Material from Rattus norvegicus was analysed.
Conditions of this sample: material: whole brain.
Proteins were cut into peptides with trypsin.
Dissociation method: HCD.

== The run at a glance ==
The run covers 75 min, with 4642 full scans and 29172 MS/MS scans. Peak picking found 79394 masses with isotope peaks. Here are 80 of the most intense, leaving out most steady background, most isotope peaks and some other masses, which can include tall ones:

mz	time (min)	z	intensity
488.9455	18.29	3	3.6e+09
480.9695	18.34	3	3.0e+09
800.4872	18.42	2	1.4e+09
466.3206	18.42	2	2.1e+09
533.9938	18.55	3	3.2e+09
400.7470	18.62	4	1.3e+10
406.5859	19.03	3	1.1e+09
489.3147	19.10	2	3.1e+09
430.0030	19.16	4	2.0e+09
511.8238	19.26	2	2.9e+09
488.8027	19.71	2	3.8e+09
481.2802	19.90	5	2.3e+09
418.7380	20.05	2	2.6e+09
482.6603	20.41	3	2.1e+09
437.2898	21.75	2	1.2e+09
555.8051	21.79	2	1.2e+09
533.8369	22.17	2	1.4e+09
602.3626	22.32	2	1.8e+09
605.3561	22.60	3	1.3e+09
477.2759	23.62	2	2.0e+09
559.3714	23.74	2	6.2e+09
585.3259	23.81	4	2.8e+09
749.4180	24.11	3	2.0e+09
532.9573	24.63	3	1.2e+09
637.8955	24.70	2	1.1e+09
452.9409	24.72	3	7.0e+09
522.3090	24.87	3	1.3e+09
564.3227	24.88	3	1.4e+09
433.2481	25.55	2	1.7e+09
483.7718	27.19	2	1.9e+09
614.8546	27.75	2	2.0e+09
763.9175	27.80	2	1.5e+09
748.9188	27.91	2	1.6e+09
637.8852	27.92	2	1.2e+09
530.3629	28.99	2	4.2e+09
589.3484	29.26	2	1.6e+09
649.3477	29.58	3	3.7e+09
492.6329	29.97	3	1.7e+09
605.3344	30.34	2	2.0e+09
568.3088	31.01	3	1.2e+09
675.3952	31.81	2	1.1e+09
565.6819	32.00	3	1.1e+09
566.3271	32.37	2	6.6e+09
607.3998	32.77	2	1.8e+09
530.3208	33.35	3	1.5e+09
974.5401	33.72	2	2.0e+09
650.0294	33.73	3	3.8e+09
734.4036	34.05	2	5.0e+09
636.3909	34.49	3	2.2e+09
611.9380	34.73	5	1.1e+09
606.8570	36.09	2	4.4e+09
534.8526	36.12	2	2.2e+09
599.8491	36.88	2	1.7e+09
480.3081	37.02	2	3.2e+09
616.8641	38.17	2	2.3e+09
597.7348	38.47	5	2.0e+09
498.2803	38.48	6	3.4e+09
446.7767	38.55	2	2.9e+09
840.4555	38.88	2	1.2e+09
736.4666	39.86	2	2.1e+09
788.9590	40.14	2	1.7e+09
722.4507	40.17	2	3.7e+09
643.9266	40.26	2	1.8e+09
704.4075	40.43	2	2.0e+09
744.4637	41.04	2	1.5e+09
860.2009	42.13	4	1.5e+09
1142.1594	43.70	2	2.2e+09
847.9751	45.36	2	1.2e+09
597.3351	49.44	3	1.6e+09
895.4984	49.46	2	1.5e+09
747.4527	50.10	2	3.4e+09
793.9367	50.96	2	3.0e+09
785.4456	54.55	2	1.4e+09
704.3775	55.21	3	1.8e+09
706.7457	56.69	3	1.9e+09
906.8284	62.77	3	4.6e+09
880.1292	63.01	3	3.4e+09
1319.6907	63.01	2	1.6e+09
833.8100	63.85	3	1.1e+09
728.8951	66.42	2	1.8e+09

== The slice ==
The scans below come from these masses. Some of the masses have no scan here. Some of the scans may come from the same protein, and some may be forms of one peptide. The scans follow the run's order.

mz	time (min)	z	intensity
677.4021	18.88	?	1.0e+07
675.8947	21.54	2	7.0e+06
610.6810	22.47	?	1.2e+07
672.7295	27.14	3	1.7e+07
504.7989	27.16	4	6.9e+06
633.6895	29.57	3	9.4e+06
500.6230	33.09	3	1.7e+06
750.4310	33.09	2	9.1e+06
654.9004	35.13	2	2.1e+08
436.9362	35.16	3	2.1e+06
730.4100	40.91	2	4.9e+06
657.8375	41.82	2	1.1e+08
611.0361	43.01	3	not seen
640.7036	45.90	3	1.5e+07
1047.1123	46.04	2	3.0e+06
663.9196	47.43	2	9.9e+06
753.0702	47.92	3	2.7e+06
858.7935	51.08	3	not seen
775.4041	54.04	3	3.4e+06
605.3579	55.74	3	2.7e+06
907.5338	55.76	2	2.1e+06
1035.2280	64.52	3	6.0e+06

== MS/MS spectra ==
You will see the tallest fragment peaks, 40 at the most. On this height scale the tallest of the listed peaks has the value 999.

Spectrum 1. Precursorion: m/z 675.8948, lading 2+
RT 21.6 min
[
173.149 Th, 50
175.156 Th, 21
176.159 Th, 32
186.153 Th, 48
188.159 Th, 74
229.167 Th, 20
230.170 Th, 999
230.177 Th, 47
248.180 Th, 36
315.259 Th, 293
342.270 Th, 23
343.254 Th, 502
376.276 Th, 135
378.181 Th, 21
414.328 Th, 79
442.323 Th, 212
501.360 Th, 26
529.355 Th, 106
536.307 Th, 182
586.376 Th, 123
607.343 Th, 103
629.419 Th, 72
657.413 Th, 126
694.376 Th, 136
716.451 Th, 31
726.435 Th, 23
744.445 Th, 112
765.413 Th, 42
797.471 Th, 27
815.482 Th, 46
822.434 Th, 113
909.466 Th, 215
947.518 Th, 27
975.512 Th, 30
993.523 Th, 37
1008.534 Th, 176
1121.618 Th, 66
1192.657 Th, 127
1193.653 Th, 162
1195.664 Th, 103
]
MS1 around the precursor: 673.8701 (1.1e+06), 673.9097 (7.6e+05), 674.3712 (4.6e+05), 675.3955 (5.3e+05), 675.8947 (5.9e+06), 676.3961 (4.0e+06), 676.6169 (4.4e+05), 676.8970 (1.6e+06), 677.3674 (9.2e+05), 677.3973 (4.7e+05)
First choice: [TMT6plex]-LVSGASAC[Carbamidomethyl]K[TMT6plex], 0.99
Protein: Hook microtubule-tethering protein 1 (Hook1, A0ABK0LH30)
Peak identities: 376.276 y1; 536.307 y2; 607.343 y3; 694.376 y4; 765.413 y5; 822.434 y6; 909.466 y7; 1008.534 y8; 343.254 b1; 442.323 b2; 529.355 b3; 586.376 b4; 657.413 b5; 744.445 b6; 815.482 b7; 975.512 b8; 726.435 b6-18; 797.471 b7-18; 315.259 a1; 414.328 a2; 501.360 a3; 629.419 a5; 716.451 a6; 947.518 a8; 230.170 cleaved tag

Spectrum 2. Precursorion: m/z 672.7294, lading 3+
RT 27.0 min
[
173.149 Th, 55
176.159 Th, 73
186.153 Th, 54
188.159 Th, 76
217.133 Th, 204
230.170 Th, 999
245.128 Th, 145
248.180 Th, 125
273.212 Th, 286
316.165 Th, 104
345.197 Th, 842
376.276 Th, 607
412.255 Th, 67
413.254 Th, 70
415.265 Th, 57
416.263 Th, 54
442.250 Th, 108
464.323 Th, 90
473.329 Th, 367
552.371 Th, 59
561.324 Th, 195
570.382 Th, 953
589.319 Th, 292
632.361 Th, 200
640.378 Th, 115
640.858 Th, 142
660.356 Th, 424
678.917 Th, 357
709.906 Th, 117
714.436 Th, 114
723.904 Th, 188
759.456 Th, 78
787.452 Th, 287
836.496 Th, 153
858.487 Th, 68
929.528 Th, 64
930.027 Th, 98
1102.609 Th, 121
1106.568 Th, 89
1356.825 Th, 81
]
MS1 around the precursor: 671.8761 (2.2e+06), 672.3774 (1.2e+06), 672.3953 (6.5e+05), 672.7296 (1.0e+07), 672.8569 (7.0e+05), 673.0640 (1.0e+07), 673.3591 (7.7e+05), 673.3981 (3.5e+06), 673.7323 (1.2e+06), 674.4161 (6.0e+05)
First choice: [TMT6plex]-DPFAPSSSAK[TMT6plex]PPK[TMT6plex], 0.99
Protein: Epidermal growth factor receptor substrate 15-like 1 (Eps15l1, A0A8I6A726)
Peak identities: 376.276 y1; 473.329 y2; 570.382 y3; 464.323 y4^2; 1356.825 y9; 678.917 y9^2; 714.436 y10^2; 836.496 y12^2; 345.197 b1; 442.250 b2; 589.319 b3; 660.356 b4; 723.904 b10^2; 552.371 y3-18; 561.324 a3; 632.361 a4; 217.133 int PF-28; 245.128 int PF; 316.165 int PFA; 787.452 int PSSSAK[TMT6plex]; 230.170 cleaved tag

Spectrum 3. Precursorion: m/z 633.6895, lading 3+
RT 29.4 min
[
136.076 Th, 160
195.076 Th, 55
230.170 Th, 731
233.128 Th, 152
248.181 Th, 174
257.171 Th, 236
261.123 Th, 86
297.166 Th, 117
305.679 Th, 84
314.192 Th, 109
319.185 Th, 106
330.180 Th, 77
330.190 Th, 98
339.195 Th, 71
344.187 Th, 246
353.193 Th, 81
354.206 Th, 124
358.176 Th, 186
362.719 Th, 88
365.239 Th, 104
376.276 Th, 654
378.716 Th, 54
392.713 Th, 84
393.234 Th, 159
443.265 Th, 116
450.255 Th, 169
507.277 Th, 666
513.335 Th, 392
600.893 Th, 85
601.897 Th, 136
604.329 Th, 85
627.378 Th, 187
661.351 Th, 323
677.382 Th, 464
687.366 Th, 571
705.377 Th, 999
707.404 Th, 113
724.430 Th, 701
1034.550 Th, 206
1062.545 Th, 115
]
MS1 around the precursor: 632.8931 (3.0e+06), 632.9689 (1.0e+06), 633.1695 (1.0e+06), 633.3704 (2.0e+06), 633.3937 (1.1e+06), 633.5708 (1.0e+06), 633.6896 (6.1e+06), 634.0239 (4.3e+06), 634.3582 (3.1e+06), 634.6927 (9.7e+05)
First choice: [TMT6plex]-YGGPTPPYIPNHK[TMT6plex], 0.99
Protein: N-terminal EF-hand calcium-binding protein 2 (Necab2, F1LQY6)
Peak identities: 376.276 y1; 513.335 y2; 257.171 y2^2; 627.378 y3; 314.192 y3^2; 724.430 y4; 362.719 y4^2; 393.234 b1; 450.255 b2; 507.277 b3; 604.329 b4; 705.377 b5; 1062.545 b8; 305.679 y3-17^2; 707.404 y4-17; 354.206 y4-17^2; 687.366 b5-18; 365.239 a1; 677.382 a5; 1034.550 a8; 233.128 int PY-28; 261.123 int PY; 358.176 int PPY; 136.076 immonium Y; 230.170 cleaved tag

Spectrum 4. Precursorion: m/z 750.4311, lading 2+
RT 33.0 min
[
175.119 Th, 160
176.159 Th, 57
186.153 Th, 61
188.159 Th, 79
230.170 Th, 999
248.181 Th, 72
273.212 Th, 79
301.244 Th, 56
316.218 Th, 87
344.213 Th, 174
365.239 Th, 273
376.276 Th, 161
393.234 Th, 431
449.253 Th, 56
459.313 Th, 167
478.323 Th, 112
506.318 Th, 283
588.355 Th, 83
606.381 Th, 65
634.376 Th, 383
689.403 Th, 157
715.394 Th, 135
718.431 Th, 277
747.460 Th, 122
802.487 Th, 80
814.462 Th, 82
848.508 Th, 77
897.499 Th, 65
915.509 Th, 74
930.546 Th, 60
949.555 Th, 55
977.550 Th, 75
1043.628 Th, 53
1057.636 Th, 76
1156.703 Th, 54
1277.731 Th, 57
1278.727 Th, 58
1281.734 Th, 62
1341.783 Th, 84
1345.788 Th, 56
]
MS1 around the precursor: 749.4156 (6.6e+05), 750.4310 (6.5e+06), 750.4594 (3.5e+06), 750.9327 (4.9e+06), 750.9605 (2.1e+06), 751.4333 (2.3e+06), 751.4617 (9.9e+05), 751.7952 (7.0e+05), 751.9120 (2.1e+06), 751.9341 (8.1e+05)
First choice: [TMT6plex]-YIQLTEM[Oxidation]K[TMT6plex], 0.99
Protein: Tetratricopeptide repeat domain 9 (Ttc9, D3ZS76)
Peak identities: 376.276 y1; 393.234 b1; 506.318 b2; 634.376 b3; 747.460 b4; 848.508 b5; 977.550 b6; 459.313 y2-64; 588.355 y3-64; 689.403 y4-64; 802.487 y5-64; 930.546 y6-64; 1043.628 y7-64; 365.239 a1; 478.323 a2; 606.381 a3; 949.555 a6; 718.431 precursor-64^2; 230.170 cleaved tag
Another precursor seems to contribute: [TMT6plex]-NVGSAGVTVVIVR, charge 2, m/z 750.46; its peaks: 175.119 y1; 715.394 b6; 814.462 b7; 915.509 b8; 1057.636 y11; 1156.703 y12

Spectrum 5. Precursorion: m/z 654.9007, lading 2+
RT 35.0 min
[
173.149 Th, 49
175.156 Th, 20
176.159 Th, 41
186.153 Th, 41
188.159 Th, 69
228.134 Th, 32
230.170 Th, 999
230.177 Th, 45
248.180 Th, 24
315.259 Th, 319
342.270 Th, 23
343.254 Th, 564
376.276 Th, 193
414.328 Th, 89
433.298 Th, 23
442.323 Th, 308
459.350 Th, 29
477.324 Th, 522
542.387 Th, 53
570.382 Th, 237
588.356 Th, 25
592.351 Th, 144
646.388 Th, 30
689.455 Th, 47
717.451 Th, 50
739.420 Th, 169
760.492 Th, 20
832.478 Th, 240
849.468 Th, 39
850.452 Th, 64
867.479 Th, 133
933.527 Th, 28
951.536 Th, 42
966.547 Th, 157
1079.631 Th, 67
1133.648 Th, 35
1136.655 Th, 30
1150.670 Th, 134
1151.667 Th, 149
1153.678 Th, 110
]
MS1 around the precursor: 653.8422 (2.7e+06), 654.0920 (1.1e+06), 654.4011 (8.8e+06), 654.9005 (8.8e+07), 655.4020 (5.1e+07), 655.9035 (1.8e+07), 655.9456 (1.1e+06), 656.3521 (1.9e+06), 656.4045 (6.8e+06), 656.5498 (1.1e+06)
First choice: [TMT6plex]-LVQFDTK[TMT6plex], 0.99
Protein: Mitochondrial amidoxime reducing component 2 (Mtarc2, O88994)
Peak identities: 376.276 y1; 477.324 y2; 592.351 y3; 739.420 y4; 867.479 y5; 966.547 y6; 343.254 b1; 442.323 b2; 570.382 b3; 717.451 b4; 832.478 b5; 933.527 b6; 849.468 y5-18; 850.452 y5-17; 315.259 a1; 414.328 a2; 542.387 a3; 689.455 a4; 646.388 precursor-17^2; 228.134 int VQ; 230.170 cleaved tag

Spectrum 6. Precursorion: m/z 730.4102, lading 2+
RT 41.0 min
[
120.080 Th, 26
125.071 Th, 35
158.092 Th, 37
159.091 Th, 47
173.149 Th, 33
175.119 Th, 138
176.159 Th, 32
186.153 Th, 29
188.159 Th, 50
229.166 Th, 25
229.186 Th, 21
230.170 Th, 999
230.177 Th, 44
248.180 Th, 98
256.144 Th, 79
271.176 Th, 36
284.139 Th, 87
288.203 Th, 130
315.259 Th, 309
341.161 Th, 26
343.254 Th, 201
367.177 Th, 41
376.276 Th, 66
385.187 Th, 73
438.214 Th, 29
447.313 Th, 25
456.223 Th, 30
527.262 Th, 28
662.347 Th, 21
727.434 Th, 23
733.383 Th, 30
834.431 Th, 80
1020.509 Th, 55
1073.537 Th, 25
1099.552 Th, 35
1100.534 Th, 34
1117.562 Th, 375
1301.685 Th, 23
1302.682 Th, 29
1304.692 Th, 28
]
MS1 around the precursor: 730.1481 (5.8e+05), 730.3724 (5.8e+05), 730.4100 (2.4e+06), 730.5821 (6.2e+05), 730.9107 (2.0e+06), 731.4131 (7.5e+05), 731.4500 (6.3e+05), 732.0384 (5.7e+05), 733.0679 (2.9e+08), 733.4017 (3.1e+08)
First choice: [TMT6plex]-IPWTAASSELR, 0.99
Protein: SRA stem-loop-interacting RNA-binding protein, mitochondrial (Slirp, D4A4W6)
Peak identities: 175.119 y1; 288.203 y2; 662.347 y6; 733.383 y7; 834.431 y8; 1020.509 y9; 1117.562 y10; 343.254 b1; 727.434 b4; 158.092 y1-17; 271.176 y2-17; 1099.552 y10-18; 1100.534 y10-17; 315.259 a1; 256.144 int PW-28; 284.139 int PW; 367.177 int PWT-18; 385.187 int PWT; 456.223 int PWTA; 527.262 int PWTAA; 159.091 immonium W; 230.170 cleaved tag

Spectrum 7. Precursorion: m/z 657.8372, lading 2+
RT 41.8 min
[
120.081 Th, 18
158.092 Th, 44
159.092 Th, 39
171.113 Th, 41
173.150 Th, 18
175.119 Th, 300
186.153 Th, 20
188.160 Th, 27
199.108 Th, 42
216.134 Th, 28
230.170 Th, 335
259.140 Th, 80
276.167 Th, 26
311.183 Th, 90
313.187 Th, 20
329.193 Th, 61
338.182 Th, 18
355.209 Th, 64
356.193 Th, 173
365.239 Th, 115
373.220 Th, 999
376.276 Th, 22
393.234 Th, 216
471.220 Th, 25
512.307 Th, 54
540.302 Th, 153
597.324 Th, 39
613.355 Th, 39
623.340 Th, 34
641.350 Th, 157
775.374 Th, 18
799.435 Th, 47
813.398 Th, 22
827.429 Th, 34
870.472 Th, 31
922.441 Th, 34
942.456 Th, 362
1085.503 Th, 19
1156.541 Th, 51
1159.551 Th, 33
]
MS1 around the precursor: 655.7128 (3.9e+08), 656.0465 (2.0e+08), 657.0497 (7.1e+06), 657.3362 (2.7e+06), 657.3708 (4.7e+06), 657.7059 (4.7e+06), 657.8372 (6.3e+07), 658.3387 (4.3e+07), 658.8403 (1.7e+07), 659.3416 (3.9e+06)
First choice: [TMT6plex]-YFTWDPTR, 0.99
Protein: Glucosidase II alpha subunit (Ganab, D3ZAN3)
Peak identities: 175.119 y1; 276.167 y2; 373.220 y3; 775.374 y6; 922.441 y7; 393.234 b1; 540.302 b2; 641.350 b3; 827.429 b4; 942.456 b5; 158.092 y1-17; 259.140 y2-17; 355.209 y3-18; 356.193 y3-17; 471.220 y4-17; 623.340 b3-18; 365.239 a1; 512.307 a2; 613.355 a3; 799.435 a4; 171.113 int PT-28; 199.108 int PT; 120.081 immonium F; 159.092 immonium W; 230.170 cleaved tag

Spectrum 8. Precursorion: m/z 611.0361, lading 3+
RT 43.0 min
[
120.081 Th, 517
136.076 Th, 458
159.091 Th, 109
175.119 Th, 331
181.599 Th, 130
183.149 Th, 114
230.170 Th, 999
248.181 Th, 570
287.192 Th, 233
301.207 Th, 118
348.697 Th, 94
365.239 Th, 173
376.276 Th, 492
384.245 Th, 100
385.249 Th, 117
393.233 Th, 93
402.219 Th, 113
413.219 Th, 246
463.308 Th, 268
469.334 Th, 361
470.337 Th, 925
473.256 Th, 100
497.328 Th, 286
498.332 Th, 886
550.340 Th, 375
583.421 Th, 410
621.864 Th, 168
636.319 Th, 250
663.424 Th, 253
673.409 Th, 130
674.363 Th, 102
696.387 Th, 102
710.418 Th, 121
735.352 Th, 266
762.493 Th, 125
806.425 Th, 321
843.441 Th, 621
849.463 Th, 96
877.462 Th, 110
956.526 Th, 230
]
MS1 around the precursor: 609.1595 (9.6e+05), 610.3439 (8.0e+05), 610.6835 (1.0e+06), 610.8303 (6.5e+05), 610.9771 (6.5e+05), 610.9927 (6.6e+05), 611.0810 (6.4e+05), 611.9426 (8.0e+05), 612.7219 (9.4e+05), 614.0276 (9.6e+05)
First choice: [TMT6plex]-APTGGTELLVLSSK[TMT6plex], 0.99
Protein: FA core complex associated protein 100 (Faap100, A0A8I5ZNL4)
Peak identities: 376.276 y1; 463.308 y2; 550.340 y3; 663.424 y4; 762.493 y5; 301.207 b1; 843.441 b7; 956.526 b8; 696.387 b6-18; 230.170 cleaved tag

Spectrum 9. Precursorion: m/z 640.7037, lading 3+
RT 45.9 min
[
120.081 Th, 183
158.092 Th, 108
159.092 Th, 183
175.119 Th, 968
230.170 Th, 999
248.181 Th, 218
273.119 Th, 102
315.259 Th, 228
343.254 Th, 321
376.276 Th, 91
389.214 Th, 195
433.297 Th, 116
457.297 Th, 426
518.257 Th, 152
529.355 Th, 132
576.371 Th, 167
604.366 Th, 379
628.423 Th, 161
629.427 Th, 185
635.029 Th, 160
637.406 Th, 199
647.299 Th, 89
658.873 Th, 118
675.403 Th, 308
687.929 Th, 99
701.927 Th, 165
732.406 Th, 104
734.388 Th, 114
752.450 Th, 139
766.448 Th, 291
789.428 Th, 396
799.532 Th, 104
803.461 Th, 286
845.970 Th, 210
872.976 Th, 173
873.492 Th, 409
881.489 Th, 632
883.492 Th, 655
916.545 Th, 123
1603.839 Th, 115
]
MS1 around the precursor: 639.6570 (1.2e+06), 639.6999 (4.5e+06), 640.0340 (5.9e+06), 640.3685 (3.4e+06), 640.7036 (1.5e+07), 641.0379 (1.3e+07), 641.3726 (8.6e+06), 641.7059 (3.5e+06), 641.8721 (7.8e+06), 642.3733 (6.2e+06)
First choice: [TMT6plex]-LNFAQLK[TMT6plex]EEVDR, 0.99
Protein: Medium-chain acyl-CoA ligase ACSF2, mitochondrial (Acsf2, Q499N5)
Peak identities: 175.119 y1; 389.214 y3; 518.257 y4; 647.299 y5; 658.873 y9^2; 732.406 y10^2; 789.428 y11^2; 343.254 b1; 457.297 b2; 604.366 b3; 675.403 b4; 803.461 b5; 916.545 b6; 637.406 b7^2; 701.927 b8^2; 766.448 b9^2; 873.492 b11^2; 158.092 y1-17; 273.119 y2-17; 315.259 a1; 576.371 a3; 635.029 precursor-17^3; 120.081 immonium F; 230.170 cleaved tag

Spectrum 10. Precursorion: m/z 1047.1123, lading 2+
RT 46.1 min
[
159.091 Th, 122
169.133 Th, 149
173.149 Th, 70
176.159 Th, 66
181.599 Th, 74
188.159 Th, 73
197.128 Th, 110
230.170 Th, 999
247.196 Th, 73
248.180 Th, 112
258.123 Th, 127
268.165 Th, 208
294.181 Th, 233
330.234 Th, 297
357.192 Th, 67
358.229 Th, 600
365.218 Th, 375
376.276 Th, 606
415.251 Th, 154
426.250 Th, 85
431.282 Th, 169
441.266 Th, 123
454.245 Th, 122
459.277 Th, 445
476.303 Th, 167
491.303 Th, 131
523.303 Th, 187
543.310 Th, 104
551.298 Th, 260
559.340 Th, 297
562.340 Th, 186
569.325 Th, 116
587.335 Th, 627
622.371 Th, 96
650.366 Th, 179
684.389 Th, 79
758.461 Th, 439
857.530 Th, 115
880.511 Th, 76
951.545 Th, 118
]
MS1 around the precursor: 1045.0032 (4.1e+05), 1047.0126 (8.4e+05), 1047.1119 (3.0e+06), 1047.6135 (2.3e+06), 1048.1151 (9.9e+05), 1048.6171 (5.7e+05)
First choice: [TMT6plex]-QTQPPVAWVVPVADK[TMT6plex], 0.99
Protein: Epidermal growth factor receptor substrate 15-like 1 (Eps15l1, A0A8I6A726)
Peak identities: 376.276 y1; 491.303 y2; 562.340 y3; 758.461 y5; 857.530 y6; 358.229 b1; 459.277 b2; 587.335 b3; 684.389 b4; 880.511 b6; 951.545 b7; 441.266 b2-18; 569.325 b3-18; 330.234 a1; 431.282 a2; 559.340 a3; 169.133 int PV-28; 197.128 int PV; 258.123 int AW; 268.165 int PVA; 294.181 int PPV; 357.192 int VAW; 365.218 int PPVA; 454.245 int PVAW; 551.298 int PPVAW; 650.366 int PPVAWV; 159.091 immonium W; 230.170 cleaved tag

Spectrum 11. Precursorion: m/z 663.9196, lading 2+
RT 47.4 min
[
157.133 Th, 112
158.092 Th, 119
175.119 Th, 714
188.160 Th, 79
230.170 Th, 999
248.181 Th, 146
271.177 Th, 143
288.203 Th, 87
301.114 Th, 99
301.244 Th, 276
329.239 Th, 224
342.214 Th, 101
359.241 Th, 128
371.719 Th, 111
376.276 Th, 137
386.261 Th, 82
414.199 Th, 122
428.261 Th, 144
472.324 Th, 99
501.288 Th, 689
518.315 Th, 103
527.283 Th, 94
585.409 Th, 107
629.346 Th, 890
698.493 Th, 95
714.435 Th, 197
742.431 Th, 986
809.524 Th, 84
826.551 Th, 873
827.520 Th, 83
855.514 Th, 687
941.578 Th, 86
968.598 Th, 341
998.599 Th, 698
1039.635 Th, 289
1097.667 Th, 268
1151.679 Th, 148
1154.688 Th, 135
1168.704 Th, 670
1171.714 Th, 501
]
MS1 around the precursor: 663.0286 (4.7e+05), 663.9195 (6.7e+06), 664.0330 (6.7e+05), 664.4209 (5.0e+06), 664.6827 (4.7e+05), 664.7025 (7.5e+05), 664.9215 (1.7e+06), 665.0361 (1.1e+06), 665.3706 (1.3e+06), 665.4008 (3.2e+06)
First choice: [TMT6plex]-VGDQILLAIR, 0.99
Protein: Large ribosomal subunit protein uL14m (Mrpl14, Q7M0E7)
Peak identities: 175.119 y1; 288.203 y2; 359.241 y3; 472.324 y4; 585.409 y5; 698.493 y6; 826.551 y7; 941.578 y8; 998.599 y9; 329.239 b1; 386.261 b2; 501.288 b3; 629.346 b4; 742.431 b5; 855.514 b6; 968.598 b7; 1039.635 b8; 158.092 y1-17; 271.177 y2-17; 342.214 y3-17; 809.524 y7-17; 301.244 a1; 714.435 a5; 827.520 a6; 301.114 int GDQ; 414.199 int GDQI; 230.170 cleaved tag

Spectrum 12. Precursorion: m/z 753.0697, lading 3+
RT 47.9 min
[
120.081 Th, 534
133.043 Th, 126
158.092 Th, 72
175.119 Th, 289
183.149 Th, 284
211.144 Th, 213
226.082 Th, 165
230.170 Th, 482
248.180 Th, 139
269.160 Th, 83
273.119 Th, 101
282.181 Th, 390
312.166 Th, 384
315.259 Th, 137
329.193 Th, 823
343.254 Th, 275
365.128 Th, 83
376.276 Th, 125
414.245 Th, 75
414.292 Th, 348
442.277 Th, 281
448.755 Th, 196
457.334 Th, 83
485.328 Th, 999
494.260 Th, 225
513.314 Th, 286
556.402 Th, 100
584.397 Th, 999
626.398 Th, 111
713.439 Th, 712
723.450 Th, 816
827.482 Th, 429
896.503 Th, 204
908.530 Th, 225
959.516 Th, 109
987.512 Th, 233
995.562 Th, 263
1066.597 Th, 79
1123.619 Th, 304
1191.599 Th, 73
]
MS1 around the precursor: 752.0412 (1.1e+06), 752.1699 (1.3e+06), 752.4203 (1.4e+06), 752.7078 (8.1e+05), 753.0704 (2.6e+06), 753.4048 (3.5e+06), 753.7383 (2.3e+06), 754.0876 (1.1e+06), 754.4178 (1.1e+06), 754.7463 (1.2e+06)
First choice: [TMT6plex]-IAAVENC[Carbamidomethyl]FGASGQPLALPGR, 0.99
Protein: Pleckstrin homology domain-containing family F member 1 (Plekhf1, Q68FU1)
Peak identities: 175.119 y1; 329.193 y3; 442.277 y4; 513.314 y5; 626.398 y6; 723.450 y7; 908.530 y9; 995.562 y10; 1066.597 y11; 1123.619 y12; 343.254 b1; 414.292 b2; 485.328 b3; 584.397 b4; 713.439 b5; 827.482 b6; 987.512 b7; 1191.599 b9; 158.092 y1-17; 312.166 y3-17; 315.259 a1; 457.334 a3; 556.402 a4; 959.516 a7; 183.149 int PL-28; 211.144 int PL; 273.119 int SGQ; 282.181 int PLA; 365.128 int C[Carbamidomethyl]FG; 120.081 immonium F; 133.043 immonium C(cam); 230.170 cleaved tag

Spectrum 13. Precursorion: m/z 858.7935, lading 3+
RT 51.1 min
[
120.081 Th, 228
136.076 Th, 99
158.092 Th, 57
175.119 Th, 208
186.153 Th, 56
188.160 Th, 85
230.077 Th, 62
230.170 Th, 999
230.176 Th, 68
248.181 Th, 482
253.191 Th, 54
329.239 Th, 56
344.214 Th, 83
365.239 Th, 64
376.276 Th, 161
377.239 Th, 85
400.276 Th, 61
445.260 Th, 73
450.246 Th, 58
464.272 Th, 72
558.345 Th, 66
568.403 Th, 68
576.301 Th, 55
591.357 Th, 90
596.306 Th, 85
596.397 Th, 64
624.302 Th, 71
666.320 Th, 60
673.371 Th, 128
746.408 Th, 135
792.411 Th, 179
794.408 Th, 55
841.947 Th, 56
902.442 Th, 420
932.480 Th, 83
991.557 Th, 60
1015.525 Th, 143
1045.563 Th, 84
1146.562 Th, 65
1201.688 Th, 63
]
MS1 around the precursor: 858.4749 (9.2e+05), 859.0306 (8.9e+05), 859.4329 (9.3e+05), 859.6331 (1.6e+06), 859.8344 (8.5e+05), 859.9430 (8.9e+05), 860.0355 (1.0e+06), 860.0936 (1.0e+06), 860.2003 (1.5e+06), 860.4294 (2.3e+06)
First choice: [TMT6plex]-FSC[Carbamidomethyl]LGTTDK[TMT6plex]DVLISEFQR, 0.99
Protein: Protein ILRUN (Ilrun, A0A8J8XEJ8)
Peak identities: 175.119 y1; 450.246 y3; 666.320 y5; 991.557 y8; 377.239 b1; 464.272 b2; 624.302 b3; 794.408 b5; 792.411 b10^2; 841.947 b11^2; 158.092 y1-17; 596.306 a3; 120.081 immonium F; 230.170 cleaved tag

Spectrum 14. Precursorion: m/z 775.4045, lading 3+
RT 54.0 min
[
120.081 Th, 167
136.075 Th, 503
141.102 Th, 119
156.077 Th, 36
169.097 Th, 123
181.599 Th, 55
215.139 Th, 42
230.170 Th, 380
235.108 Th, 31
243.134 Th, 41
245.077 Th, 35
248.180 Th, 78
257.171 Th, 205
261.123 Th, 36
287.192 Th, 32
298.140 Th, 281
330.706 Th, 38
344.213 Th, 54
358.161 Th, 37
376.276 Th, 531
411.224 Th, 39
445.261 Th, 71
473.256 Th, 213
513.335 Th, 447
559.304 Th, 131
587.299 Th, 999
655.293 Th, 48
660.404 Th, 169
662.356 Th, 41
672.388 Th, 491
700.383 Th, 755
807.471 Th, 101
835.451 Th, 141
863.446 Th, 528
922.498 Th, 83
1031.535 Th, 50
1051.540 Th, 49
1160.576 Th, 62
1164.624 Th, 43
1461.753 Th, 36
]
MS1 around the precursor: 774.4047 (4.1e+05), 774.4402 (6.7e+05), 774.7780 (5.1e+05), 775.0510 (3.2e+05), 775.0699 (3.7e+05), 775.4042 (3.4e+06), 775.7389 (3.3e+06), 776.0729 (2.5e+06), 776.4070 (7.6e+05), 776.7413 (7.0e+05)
First choice: [TMT6plex]-GGENIYPAELEDFFHK[TMT6plex], 0.99
Protein: Medium-chain acyl-CoA ligase ACSF2, mitochondrial (Acsf2, Q499N5)
Peak identities: 376.276 y1; 513.335 y2; 257.171 y2^2; 660.404 y3; 330.706 y3^2; 807.471 y4; 922.498 y5; 1051.540 y6; 1164.624 y7; 1461.753 y10; 287.192 b1; 344.213 b2; 473.256 b3; 587.299 b4; 700.383 b5; 863.446 b6; 1031.535 b8; 1160.576 b9; 445.261 a3; 559.304 a4; 672.388 a5; 835.451 a6; 141.102 int PA-28; 169.097 int PA; 215.139 int EL-28; 243.134 int EL; 245.077 int ED; 261.123 int YP; 298.140 int PAE; 358.161 int LED; 411.224 int PAEL; 655.293 int PAELED; 120.081 immonium F; 136.075 immonium Y; 230.170 cleaved tag

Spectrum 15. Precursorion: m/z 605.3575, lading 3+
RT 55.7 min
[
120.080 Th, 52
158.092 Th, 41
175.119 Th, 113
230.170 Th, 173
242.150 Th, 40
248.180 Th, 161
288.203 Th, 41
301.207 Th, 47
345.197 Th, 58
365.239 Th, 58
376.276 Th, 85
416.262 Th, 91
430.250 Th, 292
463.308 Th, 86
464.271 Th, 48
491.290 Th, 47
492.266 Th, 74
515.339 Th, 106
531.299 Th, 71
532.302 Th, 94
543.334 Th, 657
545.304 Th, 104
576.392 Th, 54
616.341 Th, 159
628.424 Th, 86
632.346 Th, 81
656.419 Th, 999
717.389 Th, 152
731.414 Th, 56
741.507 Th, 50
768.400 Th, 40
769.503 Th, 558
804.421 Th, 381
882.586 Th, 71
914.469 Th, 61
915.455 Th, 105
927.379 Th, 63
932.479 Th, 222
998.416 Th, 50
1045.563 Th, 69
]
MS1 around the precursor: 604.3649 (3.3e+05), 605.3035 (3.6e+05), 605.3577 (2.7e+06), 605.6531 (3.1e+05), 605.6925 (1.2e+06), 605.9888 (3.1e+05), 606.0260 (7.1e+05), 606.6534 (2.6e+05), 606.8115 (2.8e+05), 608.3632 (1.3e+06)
First choice: [TMT6plex]-AELLLLQSTAEQLR, 0.99
Protein: Neuronal pentraxin receptor (Nptxr, O35764)
Peak identities: 175.119 y1; 288.203 y2; 416.262 y3; 545.304 y4; 616.341 y5; 717.389 y6; 804.421 y7; 932.479 y8; 1045.563 y9; 301.207 b1; 430.250 b2; 543.334 b3; 656.419 b4; 769.503 b5; 882.586 b6; 158.092 y1-17; 914.469 y8-18; 915.455 y8-17; 515.339 a3; 628.424 a4; 741.507 a5; 242.150 int LQ; 230.170 cleaved tag

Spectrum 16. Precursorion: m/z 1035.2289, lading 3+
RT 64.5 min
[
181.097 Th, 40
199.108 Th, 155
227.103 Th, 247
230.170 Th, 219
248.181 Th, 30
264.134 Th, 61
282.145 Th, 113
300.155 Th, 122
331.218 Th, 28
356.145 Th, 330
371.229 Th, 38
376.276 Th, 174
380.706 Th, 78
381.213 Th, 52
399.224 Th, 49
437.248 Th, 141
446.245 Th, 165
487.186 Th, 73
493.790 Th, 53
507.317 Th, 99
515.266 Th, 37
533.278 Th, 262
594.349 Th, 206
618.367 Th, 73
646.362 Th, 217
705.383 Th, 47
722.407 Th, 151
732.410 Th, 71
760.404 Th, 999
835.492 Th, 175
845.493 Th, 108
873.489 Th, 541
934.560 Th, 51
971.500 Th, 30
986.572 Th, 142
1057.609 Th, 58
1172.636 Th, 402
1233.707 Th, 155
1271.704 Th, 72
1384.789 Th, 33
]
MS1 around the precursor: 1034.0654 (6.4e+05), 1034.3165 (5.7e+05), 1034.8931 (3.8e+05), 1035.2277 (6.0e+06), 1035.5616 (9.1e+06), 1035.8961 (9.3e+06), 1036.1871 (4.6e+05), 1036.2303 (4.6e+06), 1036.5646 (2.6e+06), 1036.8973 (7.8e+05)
First choice: [TMT6plex]-TDSINILADVLPEEMPTTVLQSMK[TMT6plex], 0.99
Protein: Striatin-interacting protein 1 (Strip1, G3V8E2)
Peak identities: 376.276 y1; 507.317 y2; 594.349 y3; 722.407 y4; 835.492 y5; 934.560 y6; 1233.707 y9; 331.218 b1; 446.245 b2; 533.278 b3; 646.362 b4; 760.404 b5; 873.489 b6; 986.572 b7; 1057.609 b8; 1172.636 b9; 1271.704 b10; 1384.789 b11; 705.383 y4-17; 515.266 b3-18; 618.367 a4; 732.410 a5; 845.493 a6; 181.097 int PT-18; 199.108 int PT; 227.103 int PE; 300.155 int LAD; 356.145 int PEE; 399.224 int LADV; 487.186 int PEEM; 230.170 cleaved tag

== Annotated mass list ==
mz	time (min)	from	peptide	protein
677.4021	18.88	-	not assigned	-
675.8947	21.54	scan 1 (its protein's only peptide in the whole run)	[TMT6plex]-LVSGASAC[Carbamidomethyl]K[TMT6plex]	Hook1 (rests on one peptide)
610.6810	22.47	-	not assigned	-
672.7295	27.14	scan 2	[TMT6plex]-DPFAPSSSAK[TMT6plex]PPK[TMT6plex]	Eps15l1
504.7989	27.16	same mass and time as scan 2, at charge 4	[TMT6plex]-DPFAPSSSAK[TMT6plex]PPK[TMT6plex]	Eps15l1
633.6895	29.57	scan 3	[TMT6plex]-YGGPTPPYIPNHK[TMT6plex]	Necab2
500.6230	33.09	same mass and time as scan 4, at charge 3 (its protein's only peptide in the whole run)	[TMT6plex]-YIQLTEM[Oxidation]K[TMT6plex]	Ttc9 (rests on one peptide)
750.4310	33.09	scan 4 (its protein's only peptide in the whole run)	[TMT6plex]-YIQLTEM[Oxidation]K[TMT6plex]	Ttc9 (rests on one peptide)
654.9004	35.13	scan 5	[TMT6plex]-LVQFDTK[TMT6plex]	Mtarc2
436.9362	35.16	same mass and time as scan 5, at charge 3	[TMT6plex]-LVQFDTK[TMT6plex]	Mtarc2
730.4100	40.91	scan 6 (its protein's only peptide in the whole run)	[TMT6plex]-IPWTAASSELR	Slirp (rests on one peptide)
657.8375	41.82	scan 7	[TMT6plex]-YFTWDPTR	Ganab
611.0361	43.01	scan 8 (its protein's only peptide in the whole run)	[TMT6plex]-APTGGTELLVLSSK[TMT6plex]	Faap100 (rests on one peptide)
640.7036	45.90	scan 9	[TMT6plex]-LNFAQLK[TMT6plex]EEVDR	Acsf2
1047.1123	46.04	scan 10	[TMT6plex]-QTQPPVAWVVPVADK[TMT6plex]	Eps15l1
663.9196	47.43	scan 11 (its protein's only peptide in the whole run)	[TMT6plex]-VGDQILLAIR	Mrpl14 (rests on one peptide)
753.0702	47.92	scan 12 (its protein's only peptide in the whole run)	[TMT6plex]-IAAVENC[Carbamidomethyl]FGASGQPLALPGR	Plekhf1 (rests on one peptide)
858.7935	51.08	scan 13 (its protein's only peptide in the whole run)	[TMT6plex]-FSC[Carbamidomethyl]LGTTDK[TMT6plex]DVLISEFQR	Ilrun (rests on one peptide)
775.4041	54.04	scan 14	[TMT6plex]-GGENIYPAELEDFFHK[TMT6plex]	Acsf2
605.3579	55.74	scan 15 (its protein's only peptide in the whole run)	[TMT6plex]-AELLLLQSTAEQLR	Nptxr (rests on one peptide)
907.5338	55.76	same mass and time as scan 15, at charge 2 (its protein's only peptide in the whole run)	[TMT6plex]-AELLLLQSTAEQLR	Nptxr (rests on one peptide)
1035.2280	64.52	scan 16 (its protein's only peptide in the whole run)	[TMT6plex]-TDSINILADVLPEEMPTTVLQSMK[TMT6plex]	Strip1 (rests on one peptide)

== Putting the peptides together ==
- Scans 2 and 10: 2 peptides of Epidermal growth factor receptor substrate 15-like 1 (Eps15l1, A0A8I6A726). These scans cover residues 262-276 and 855-867 of its 925 residues.
- Scans 9 and 14: 2 peptides of Medium-chain acyl-CoA ligase ACSF2, mitochondrial (Acsf2, Q499N5). These scans cover residues 100-111 and 516-531 of its 615 residues.